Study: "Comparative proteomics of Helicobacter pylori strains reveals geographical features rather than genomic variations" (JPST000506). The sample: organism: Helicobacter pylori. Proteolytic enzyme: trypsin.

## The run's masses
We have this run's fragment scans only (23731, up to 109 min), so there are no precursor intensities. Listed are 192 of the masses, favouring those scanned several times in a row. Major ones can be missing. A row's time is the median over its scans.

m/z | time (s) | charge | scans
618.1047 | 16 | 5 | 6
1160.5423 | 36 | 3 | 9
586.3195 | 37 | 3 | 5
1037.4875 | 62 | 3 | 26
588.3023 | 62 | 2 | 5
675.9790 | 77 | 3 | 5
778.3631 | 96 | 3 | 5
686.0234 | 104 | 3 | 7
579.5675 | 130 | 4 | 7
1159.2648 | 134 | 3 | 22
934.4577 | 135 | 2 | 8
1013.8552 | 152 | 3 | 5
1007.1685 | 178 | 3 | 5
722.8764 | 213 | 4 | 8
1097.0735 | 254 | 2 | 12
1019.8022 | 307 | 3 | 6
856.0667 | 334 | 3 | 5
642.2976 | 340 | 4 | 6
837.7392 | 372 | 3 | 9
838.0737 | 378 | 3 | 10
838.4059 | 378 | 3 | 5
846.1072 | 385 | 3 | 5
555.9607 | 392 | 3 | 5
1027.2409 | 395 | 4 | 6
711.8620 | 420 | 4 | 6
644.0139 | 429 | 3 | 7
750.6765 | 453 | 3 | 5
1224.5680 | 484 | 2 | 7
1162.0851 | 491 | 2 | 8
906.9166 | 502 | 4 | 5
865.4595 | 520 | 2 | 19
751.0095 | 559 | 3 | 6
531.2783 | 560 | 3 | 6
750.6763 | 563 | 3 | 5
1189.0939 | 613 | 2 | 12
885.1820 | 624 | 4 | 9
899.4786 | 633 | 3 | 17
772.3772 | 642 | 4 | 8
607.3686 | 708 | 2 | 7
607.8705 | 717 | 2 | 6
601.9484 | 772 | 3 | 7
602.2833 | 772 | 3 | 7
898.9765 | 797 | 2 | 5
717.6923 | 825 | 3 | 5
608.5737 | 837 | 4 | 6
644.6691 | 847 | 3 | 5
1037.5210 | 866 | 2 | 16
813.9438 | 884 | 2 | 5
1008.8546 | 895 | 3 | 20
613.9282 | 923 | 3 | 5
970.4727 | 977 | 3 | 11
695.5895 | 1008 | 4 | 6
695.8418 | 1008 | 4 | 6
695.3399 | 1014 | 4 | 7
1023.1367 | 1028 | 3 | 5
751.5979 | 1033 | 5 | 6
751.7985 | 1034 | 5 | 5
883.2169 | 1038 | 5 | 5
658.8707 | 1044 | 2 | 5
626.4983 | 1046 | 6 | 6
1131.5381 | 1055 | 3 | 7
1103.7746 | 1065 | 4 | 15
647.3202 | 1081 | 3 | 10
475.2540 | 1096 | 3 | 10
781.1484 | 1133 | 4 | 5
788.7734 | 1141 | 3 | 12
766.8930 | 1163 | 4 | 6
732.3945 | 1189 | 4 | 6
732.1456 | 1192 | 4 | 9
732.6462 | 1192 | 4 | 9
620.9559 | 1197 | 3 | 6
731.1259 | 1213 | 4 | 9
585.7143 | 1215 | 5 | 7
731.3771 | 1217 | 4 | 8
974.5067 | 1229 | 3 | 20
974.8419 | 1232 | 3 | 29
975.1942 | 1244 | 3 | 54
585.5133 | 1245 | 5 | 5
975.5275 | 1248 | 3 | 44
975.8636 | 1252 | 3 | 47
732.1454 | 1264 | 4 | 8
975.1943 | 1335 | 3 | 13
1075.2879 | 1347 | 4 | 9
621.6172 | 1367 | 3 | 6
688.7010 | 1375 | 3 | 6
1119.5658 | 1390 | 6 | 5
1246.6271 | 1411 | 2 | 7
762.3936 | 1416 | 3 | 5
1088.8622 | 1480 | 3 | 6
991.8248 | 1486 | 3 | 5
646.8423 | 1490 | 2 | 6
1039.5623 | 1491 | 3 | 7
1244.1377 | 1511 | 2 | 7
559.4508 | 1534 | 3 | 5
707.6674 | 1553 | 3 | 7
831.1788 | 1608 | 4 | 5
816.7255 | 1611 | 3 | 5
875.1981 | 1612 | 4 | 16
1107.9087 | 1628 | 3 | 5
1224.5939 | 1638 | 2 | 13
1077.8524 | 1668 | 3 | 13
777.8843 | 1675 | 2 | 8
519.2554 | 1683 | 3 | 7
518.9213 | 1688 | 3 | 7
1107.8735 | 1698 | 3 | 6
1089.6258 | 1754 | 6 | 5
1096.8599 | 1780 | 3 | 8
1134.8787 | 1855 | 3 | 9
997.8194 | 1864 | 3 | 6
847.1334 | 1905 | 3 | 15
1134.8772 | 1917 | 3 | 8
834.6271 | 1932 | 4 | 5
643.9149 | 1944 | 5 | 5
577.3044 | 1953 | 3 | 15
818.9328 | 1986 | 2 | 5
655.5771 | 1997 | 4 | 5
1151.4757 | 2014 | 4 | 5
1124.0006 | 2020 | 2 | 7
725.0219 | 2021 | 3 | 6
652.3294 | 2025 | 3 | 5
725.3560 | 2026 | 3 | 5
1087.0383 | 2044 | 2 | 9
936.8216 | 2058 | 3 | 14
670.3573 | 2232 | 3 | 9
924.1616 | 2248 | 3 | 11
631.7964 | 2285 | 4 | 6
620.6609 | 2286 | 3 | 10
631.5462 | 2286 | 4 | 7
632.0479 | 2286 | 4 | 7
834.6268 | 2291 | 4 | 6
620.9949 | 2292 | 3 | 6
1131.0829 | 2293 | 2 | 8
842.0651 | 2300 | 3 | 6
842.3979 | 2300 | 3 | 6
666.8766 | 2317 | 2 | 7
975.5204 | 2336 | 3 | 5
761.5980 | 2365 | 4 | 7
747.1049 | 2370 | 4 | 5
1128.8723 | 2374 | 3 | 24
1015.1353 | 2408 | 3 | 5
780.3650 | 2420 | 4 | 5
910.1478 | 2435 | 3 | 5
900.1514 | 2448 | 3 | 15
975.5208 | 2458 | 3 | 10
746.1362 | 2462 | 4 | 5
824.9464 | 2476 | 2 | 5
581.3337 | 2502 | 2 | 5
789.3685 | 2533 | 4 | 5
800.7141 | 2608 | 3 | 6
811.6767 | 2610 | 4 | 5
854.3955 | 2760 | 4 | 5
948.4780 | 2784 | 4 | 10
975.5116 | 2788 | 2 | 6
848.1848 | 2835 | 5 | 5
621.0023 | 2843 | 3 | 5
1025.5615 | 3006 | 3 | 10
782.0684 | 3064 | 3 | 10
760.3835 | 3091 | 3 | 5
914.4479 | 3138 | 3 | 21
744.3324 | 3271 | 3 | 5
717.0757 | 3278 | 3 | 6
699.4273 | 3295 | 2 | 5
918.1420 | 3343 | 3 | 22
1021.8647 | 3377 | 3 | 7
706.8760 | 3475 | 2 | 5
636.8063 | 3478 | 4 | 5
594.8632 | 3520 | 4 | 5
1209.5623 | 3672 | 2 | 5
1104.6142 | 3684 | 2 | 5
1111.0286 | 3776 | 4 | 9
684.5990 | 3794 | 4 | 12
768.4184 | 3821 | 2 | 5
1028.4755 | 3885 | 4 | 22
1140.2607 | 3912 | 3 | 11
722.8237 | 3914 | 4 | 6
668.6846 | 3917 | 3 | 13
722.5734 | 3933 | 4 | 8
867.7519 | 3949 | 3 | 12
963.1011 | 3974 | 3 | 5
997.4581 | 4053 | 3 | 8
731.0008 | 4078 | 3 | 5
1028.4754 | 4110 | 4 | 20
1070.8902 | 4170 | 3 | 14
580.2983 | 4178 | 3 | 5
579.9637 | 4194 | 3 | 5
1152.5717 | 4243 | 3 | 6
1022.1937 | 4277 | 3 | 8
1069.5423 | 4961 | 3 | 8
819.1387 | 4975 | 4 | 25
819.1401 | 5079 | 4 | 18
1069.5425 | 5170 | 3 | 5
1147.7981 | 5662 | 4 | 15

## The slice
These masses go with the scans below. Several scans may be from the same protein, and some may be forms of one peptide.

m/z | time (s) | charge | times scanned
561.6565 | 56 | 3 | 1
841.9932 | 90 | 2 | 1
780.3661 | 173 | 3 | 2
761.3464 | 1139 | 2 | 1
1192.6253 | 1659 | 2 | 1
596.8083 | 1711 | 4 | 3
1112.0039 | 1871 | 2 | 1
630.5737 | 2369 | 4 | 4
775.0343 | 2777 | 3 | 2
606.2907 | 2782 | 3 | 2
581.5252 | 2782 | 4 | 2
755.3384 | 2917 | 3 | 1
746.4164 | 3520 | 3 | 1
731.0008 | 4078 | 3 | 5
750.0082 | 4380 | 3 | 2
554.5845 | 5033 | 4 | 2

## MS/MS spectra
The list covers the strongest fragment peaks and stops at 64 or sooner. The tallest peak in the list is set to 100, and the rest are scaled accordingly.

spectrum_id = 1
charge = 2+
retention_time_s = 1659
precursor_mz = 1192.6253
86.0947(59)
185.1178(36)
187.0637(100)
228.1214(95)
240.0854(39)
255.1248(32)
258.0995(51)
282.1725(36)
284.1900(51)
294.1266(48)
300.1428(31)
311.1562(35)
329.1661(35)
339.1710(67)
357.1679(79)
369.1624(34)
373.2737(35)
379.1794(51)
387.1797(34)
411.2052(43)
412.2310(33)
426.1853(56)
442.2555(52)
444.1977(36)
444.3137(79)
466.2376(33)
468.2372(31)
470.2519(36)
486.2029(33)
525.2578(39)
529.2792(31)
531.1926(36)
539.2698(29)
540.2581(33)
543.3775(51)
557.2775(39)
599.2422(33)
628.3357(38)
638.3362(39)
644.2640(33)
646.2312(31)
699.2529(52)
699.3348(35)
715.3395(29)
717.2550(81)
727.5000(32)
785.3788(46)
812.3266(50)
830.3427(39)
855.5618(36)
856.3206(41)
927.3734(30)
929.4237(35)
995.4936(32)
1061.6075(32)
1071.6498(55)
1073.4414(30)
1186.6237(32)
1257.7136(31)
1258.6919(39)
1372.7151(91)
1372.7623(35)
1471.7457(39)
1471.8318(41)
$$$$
Proposed peptides:
- GLGEISVEQVDADDTQALVALIK | probable
Identified fragments:
373.2737	y3
444.3137	y4
543.3775	y5
727.5000	y7
855.5618	y8
1071.6498	y10
1257.7136	y12
1372.7151	y13
357.1679	b4
470.2519	b5
557.2775	b6
339.1710	b4-H2O
539.2698	b6-H2O
638.3362	b7-H2O
995.4936	b10-NH3
86.0947	imm(L/I)

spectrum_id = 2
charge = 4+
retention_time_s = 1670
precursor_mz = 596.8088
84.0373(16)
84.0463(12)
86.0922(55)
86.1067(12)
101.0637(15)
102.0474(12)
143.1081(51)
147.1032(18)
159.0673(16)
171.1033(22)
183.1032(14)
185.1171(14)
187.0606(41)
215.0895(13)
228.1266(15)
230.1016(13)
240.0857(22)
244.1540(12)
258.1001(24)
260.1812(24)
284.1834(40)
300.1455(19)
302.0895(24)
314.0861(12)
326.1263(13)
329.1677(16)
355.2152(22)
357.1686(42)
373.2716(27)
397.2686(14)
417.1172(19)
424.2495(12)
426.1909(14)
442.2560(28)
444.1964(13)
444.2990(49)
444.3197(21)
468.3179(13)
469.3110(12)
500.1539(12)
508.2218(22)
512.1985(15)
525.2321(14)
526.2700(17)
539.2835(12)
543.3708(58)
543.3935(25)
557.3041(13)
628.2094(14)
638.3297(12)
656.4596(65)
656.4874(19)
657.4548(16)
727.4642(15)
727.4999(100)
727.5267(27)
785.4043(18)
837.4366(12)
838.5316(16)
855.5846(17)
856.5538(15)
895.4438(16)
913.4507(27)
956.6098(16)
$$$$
Proposed peptides:
- GLGEISVEQVDADDTQALVALIK | probable
Identified fragments:
444.3197	y4
543.3935	y5
656.4596	y6
727.4999	y7
956.6098	y9
557.3041	b6
785.4043	b8
913.4507	b9
838.5316	y8-NH3
539.2835	b6-H2O
895.4438	b9-H2O

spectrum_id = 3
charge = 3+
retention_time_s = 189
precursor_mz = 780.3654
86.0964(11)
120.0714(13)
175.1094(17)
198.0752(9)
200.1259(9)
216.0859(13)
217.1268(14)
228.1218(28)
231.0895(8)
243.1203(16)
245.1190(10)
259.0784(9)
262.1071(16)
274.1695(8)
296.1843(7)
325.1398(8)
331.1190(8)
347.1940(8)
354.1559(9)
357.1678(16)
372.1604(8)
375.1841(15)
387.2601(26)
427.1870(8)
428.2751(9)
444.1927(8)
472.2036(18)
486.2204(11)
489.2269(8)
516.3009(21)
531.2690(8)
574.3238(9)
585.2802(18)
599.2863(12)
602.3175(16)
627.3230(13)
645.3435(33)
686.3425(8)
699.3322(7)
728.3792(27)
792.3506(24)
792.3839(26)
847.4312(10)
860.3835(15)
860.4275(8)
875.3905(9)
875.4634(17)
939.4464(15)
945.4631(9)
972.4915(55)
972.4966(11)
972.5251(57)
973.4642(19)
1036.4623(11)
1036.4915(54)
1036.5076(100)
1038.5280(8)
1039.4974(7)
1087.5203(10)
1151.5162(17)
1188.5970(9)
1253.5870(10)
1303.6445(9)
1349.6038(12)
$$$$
Proposed peptides:
- AGVFNIEELNTDPFM(ox)EELVR | probable
Identified fragments:
516.3009	y4
645.3435	y5
792.3839	y6
939.4464	y7
1036.5076	y8
1151.5162	y9
602.3175	b6
860.4275	b8
1087.5203	b10
1188.5970	b11
1349.6038	y11-NH3
860.3835	y14-H2O++
86.0964	imm(L/I)

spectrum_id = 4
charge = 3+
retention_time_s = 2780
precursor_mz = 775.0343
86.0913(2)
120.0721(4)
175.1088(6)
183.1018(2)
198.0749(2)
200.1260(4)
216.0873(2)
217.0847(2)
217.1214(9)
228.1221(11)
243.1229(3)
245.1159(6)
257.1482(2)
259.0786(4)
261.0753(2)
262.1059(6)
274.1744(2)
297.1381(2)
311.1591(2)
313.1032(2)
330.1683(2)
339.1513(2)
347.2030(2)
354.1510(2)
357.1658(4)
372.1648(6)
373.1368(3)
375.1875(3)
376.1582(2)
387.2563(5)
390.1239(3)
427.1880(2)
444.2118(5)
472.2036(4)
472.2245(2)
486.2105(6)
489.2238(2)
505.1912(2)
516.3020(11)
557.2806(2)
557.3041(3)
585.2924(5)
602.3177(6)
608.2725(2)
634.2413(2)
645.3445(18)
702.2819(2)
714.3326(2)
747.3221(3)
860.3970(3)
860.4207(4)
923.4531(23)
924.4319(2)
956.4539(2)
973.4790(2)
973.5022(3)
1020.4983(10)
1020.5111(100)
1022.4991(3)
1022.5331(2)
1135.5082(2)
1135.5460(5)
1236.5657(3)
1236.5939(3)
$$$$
Against scan 3, this peptide measures about 15.99 Da lighter. Shared peaks include scan 3's b6, b8 and y5. Shifted by that mass: scan 3's y7 to 923.4531, y8 to 1020.5111, y9 to 1135.5460.
Proposed peptides:
- AGVFNIEELNTDPFMEELVR | probable
Identified fragments:
645.3445	y5
923.4531	y7
1020.5111	y8
1135.5460	y9
1236.5939	y10
602.3177	b6
860.4207	b8
973.5022	b9
472.2245	b5-NH3
585.2924	b6-NH3
714.3326	b7-NH3
956.4539	b9-NH3

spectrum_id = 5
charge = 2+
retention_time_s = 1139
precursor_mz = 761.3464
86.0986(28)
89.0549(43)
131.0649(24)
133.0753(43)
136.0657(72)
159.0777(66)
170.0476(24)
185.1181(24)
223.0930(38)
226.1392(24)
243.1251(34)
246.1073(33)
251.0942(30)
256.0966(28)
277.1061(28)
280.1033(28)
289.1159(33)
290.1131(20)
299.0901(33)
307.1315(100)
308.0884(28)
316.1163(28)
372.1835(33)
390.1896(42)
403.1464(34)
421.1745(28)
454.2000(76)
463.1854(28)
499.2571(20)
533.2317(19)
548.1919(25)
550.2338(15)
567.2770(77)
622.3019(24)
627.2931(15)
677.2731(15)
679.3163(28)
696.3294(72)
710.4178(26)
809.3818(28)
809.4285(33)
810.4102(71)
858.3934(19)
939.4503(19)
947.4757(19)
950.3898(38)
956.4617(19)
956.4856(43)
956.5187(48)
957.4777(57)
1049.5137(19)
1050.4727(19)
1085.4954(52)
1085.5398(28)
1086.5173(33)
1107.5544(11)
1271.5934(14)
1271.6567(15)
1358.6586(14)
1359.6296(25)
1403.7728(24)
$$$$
Proposed peptides:
- YSWEFIEIFC(cam)K | confident
Identified fragments:
696.3294	y5
809.4285	y6
956.4856	y7
1085.5398	y8
1271.5934	y9
1358.6586	y10
290.1131	y2-NH3
679.3163	y5-NH3
939.4503	y7-NH3
627.2931	y9-H2O++
1050.4727	b8-H2O
86.0986	imm(L/I)

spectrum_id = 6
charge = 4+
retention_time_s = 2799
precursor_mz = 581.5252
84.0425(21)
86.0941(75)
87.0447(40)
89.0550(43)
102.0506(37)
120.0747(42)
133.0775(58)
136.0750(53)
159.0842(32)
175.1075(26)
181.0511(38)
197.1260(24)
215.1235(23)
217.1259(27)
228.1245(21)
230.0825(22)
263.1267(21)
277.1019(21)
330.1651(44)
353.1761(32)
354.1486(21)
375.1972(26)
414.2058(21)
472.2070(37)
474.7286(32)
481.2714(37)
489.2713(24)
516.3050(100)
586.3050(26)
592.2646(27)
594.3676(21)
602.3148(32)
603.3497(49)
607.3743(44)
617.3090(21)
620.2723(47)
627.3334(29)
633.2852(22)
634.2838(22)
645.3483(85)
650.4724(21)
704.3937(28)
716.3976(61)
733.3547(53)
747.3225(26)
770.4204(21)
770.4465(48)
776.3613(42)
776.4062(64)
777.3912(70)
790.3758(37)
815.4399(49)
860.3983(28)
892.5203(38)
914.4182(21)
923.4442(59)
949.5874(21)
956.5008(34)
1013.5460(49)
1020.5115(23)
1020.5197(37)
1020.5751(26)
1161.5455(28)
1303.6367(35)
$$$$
Same neutral mass as scan 4, at another charge and at about the same time. The peaks in common include scan 4's b6, y5, y7 and y8.
Proposed peptides:
- AGVFNIEELNTDPFMEELVR | probable
Identified fragments:
516.3050	y4
645.3483	y5
776.4062	y6
923.4442	y7
1020.5197	y8
375.1972	b4
602.3148	b6
860.3983	b8
1303.6367	b12
627.3334	y5-H2O
472.2070	b5-NH3
84.0425	imm(E-H2O)
86.0941	imm(L/I)

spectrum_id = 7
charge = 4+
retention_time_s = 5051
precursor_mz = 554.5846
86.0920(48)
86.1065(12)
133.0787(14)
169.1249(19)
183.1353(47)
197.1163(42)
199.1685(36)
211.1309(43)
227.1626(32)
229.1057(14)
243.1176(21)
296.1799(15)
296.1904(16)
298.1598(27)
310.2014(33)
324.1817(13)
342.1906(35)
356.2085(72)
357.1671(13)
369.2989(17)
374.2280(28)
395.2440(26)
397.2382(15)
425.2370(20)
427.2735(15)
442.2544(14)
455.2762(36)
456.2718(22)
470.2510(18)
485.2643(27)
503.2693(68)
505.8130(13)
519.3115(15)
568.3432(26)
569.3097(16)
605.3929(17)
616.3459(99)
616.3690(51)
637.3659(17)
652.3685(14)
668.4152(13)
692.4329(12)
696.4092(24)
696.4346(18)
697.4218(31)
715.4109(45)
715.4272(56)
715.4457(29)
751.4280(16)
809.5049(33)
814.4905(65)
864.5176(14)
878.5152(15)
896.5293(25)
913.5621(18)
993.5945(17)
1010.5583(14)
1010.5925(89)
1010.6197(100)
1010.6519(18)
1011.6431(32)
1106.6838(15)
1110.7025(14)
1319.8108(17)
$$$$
Proposed peptides:
- IIEVLQISPIVPVVVIENIK | confident
Identified fragments:
503.2693	y4
616.3690	y5
715.4272	y6
814.4905	y7
913.5621	y8
1010.6197	y9
505.8130	y9++
1319.8108	y12
356.2085	b3
455.2762	b4
696.4346	b6
809.5049	b7
896.5293	b8
993.5945	b9
1106.6838	b10
485.2643	y4-H2O
697.4218	y6-H2O
878.5152	b8-H2O
397.2382	int SPIV
605.3929	int PIVPVV

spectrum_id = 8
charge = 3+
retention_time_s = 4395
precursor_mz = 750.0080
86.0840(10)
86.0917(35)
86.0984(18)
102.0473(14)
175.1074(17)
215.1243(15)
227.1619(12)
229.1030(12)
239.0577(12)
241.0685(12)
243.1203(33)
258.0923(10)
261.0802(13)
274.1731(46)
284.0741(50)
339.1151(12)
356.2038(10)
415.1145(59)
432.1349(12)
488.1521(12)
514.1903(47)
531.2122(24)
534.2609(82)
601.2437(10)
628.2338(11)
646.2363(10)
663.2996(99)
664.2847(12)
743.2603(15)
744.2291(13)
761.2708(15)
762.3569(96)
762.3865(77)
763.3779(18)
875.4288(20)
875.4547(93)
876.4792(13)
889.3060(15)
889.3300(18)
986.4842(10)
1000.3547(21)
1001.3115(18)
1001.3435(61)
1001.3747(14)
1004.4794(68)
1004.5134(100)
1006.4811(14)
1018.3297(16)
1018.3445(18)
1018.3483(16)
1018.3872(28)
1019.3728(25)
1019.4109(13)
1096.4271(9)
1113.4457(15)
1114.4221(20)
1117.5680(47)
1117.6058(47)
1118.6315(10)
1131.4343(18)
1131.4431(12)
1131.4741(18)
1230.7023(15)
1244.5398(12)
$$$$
Proposed peptides:
- QD(cam)MVDDQELLELVEMEVR | unlikely
- QDM(cam)VDDQELLELVEMEVR | unlikely
- QDMVD(cam)DQELLELVEMEVR | unlikely
Identified fragments for the first candidate:
534.2609	y4
762.3865	y6
875.4547	y7
1004.5134	y8
1117.6058	y9
761.2708	b6
889.3300	b7
1018.3872	b8
1131.4741	b9
1244.5398	b10
986.4842	y8-H2O
514.1903	b4-NH3
628.2338	b5-H2O
743.2603	b6-H2O
1000.3547	b8-H2O
1001.3435	b8-NH3
1113.4457	b9-H2O
1114.4221	b9-NH3
86.0984	imm(L/I)

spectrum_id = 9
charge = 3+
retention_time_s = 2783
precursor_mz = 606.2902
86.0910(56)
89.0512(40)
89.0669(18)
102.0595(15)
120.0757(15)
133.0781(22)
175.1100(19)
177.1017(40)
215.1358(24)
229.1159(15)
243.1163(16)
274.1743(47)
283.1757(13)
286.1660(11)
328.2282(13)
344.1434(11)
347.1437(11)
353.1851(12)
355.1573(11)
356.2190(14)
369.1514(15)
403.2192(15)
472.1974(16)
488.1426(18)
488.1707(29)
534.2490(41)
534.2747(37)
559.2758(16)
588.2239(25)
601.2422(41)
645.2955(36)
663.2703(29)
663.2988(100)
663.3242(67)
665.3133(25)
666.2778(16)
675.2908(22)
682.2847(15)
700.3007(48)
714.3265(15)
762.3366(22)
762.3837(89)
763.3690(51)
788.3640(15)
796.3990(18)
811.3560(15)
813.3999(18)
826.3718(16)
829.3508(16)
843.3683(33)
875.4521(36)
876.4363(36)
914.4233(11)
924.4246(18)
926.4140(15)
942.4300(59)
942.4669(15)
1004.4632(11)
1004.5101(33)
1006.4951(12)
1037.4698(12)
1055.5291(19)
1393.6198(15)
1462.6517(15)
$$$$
Proposed peptides:
- VDDQELLELVEMEVR | probable
Identified fragments:
534.2747	y4
663.3242	y5
762.3837	y6
875.4521	y7
1004.5101	y8
813.3999	b7
942.4300	b8
1055.5291	b9
645.2955	y5-H2O
924.4246	b8-H2O
356.2190	int ELL

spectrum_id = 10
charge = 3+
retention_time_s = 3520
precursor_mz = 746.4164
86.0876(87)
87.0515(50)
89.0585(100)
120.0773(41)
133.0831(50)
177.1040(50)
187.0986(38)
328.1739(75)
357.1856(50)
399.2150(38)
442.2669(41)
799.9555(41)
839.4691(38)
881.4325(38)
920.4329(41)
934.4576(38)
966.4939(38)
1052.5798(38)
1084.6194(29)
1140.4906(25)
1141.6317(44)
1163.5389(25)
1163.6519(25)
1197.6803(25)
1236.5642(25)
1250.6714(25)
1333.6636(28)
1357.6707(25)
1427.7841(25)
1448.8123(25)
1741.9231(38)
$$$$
Proposed peptides: unassigned

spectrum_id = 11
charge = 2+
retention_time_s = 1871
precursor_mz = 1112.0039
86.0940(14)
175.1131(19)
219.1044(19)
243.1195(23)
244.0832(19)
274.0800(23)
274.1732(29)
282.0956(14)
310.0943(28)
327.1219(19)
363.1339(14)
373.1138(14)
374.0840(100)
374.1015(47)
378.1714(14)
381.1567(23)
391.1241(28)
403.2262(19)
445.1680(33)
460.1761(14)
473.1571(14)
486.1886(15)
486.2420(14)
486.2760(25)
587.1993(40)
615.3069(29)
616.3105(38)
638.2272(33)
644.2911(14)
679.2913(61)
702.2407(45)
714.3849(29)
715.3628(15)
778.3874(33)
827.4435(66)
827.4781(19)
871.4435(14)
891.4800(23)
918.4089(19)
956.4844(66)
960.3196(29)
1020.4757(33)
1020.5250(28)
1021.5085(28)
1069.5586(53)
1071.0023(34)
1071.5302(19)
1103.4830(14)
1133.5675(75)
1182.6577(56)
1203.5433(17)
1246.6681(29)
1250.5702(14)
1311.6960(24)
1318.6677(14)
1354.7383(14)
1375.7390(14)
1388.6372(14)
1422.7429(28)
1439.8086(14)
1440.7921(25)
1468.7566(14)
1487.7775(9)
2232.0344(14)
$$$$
Proposed peptides:
- QDM(ox)VDDQELLELVEM(ox)EVR | probable
Identified fragments:
403.2262	y3
778.3874	y6
1133.5675	y9
1246.6681	y10
1375.7390	y11
391.1241	b3
1203.5433	b10
615.3069	y5-CH4SO
373.1138	b3-H2O
374.1015	b3-NH3
702.2407	b6-H2O
960.3196	b8-NH3
363.1339	a3
1103.4830	prec-NH3++
86.0940	imm(L/I)

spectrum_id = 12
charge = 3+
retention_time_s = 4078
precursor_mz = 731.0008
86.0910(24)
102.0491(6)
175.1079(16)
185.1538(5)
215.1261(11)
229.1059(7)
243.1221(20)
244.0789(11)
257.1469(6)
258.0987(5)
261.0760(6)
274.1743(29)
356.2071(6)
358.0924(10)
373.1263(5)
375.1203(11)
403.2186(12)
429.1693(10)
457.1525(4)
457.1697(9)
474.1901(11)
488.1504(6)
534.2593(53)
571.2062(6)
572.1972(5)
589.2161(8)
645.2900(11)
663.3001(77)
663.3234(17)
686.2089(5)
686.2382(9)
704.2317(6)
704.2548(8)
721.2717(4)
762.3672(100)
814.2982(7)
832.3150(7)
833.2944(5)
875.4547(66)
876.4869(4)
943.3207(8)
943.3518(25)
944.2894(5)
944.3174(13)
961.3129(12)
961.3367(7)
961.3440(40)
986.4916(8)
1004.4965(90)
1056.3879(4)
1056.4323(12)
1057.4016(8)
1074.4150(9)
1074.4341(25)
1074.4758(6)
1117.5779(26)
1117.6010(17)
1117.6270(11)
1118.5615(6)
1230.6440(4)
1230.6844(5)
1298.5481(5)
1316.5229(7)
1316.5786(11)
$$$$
Compared with scan 9, this peptide measures about 374.13 Da heavier. Shared peaks include that scan's y5, y6, y7 and y8. Moved by the same mass: that scan's b8 to 1316.5786 (b11 here).
Proposed peptides:
- QDMVDDQELLELVEMEVR | probable
Identified fragments:
663.3234	y5
762.3672	y6
875.4547	y7
1004.4965	y8
1117.6010	y9
1230.6844	y10
704.2548	b6
832.3150	b7
961.3440	b8
1074.4341	b9
1316.5786	b11
645.2900	y5-H2O
986.4916	y8-H2O
457.1697	b4-NH3
572.1972	b5-NH3
686.2382	b6-H2O
814.2982	b7-H2O
943.3518	b8-H2O
944.3174	b8-NH3
1056.4323	b9-H2O
1057.4016	b9-NH3
1298.5481	b11-H2O

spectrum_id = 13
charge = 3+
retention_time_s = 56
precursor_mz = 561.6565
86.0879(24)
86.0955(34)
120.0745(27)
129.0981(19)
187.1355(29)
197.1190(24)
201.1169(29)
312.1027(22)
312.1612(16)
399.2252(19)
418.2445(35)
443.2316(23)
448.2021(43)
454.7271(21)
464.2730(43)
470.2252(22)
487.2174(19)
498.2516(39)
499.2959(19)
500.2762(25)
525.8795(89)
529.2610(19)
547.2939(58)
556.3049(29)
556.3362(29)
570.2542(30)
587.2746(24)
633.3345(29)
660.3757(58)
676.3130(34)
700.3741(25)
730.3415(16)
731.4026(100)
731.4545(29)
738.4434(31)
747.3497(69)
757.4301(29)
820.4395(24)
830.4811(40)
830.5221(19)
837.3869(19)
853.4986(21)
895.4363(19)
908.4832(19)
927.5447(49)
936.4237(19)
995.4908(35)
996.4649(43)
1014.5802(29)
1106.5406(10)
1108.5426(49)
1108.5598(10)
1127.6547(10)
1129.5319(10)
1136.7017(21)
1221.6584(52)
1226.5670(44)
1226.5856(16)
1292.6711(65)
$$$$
Proposed peptides:
- ITVELISPVALELGTK | probable
Identified fragments:
830.4811	y8
927.5447	y9
464.2730	y9++
1014.5802	y10
1127.6547	y11
556.3362	b5
853.4986	b8
1136.7017	b11
738.4434	b7-H2O
86.0955	imm(L/I)

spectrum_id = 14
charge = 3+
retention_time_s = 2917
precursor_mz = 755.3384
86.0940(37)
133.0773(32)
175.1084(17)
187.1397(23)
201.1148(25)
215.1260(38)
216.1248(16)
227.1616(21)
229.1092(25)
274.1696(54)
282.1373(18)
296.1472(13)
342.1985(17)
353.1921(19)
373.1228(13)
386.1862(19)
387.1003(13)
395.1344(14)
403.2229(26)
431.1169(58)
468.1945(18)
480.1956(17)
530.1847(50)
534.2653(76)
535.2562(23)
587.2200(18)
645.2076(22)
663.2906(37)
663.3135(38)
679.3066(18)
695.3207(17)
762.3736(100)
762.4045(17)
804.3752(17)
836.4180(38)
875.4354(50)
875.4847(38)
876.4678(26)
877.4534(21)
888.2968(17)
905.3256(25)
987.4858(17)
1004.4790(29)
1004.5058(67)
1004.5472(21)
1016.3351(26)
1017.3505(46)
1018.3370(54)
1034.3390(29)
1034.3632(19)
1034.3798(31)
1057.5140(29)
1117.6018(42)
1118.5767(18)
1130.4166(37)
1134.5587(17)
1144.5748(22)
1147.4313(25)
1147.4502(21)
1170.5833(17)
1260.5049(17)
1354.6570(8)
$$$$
Proposed peptides: unassigned

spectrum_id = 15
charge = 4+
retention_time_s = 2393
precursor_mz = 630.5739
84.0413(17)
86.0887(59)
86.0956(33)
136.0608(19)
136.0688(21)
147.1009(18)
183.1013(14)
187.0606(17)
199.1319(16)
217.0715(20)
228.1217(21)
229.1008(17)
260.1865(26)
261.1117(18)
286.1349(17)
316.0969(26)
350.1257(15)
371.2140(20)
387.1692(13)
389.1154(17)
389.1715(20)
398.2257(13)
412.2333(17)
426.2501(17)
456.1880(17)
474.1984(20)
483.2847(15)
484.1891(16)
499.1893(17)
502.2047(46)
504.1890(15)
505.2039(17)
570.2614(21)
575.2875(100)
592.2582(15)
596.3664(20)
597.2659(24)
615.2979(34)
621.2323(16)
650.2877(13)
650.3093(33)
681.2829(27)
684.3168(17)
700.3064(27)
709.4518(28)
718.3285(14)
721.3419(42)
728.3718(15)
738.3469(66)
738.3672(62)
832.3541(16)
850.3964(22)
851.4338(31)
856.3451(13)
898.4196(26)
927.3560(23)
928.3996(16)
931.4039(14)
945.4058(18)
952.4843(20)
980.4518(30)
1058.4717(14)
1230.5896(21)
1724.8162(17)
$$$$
Proposed peptides:
- VVINVALPYQDLTIMQAC(cam)LETK | possible
Identified fragments:
650.3093	y5
721.3419	y6
980.4518	y8
596.3664	b6
709.4518	b7
86.0956	imm(L/I)
Probably co-isolated: LGDTDLIAEVEHDYTIYGEELK (4+), giving b3 286.1349, b5 502.2047, b7 728.3718, y7 851.4338, y8 952.4843

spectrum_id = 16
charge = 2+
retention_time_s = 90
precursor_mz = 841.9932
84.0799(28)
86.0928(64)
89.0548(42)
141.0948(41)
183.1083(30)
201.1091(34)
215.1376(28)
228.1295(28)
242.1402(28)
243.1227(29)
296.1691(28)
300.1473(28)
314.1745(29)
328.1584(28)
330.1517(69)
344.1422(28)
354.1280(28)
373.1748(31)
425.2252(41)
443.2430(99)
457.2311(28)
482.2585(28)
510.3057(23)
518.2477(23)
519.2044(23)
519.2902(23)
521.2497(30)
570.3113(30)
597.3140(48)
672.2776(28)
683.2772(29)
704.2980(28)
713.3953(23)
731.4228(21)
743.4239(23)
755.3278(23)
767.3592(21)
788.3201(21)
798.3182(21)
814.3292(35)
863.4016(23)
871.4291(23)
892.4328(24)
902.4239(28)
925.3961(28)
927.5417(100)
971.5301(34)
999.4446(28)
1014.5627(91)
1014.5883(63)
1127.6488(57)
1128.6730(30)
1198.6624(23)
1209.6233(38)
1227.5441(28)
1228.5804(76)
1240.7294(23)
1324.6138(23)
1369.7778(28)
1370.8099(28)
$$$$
The same neutral mass as scan 13, at another charge. The peaks in common include scan 13's y9, y10 and y11.
Proposed peptides:
- ITVELISPVALELGTK | probable
Identified fragments:
731.4228	y7
927.5417	y9
1014.5883	y10
1127.6488	y11
1240.7294	y12
1369.7778	y13
215.1376	b2
443.2430	b4
84.0799	imm(K-NH3)
86.0928	imm(L/I)

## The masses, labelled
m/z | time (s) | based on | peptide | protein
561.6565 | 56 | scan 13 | ITVELISPVALELGTK | tuf
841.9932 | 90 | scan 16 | ITVELISPVALELGTK | tuf
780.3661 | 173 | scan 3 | AGVFNIEELNTDPFM(ox)EELVR | Saccharopine dehydrogenase family protein (A0ABD7CEK2)
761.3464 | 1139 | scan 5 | YSWEFIEIFC(cam)K | Methyltransferase (A0AAX0RIU9)
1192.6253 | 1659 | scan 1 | GLGEISVEQVDADDTQALVALIK | Saccharopine dehydrogenase family protein (A0ABD7CEK2)
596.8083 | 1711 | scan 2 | GLGEISVEQVDADDTQALVALIK | Saccharopine dehydrogenase family protein (A0ABD7CEK2)
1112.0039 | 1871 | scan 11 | QDM(ox)VDDQELLELVEM(ox)EVR | tuf
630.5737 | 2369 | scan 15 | VVINVALPYQDLTIMQAC(cam)LETK (uncertain) | Saccharopine dehydrogenase family protein (A0ABD7CEK2), if the peptide is right
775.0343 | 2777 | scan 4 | AGVFNIEELNTDPFMEELVR | Saccharopine dehydrogenase family protein (A0ABD7CEK2)
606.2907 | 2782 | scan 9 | VDDQELLELVEMEVR | tuf
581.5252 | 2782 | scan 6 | AGVFNIEELNTDPFMEELVR | Saccharopine dehydrogenase family protein (A0ABD7CEK2)
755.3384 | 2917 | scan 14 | not assigned | -
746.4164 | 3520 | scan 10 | not assigned | -
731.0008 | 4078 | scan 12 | QDMVDDQELLELVEMEVR | tuf
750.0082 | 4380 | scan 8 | QD(cam)MVDDQELLELVEMEVR (only a guess) | tuf, if the peptide is right
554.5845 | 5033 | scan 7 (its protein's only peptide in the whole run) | IIEVLQISPIVPVVVIENIK | 2-dehydro-3-deoxy-phosphogluconate aldolase (A0AAE7AS54) (rests on one peptide)

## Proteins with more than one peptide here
- Scans 1, 2, 3, 4 and 6: 2 peptides of Saccharopine dehydrogenase family protein (HGK51_07295, A0ABD7CEK2). These scans cover residues 51-73 and 370-389 of its 399 residues. Scan 15 may belong here too.
- Scans 9, 11, 12, 13 and 16: 3 peptides of Elongation factor Tu (tuf, P56003). These scans cover residues 138-155 and 364-379 of its 399 residues. Scan 8 may belong here too.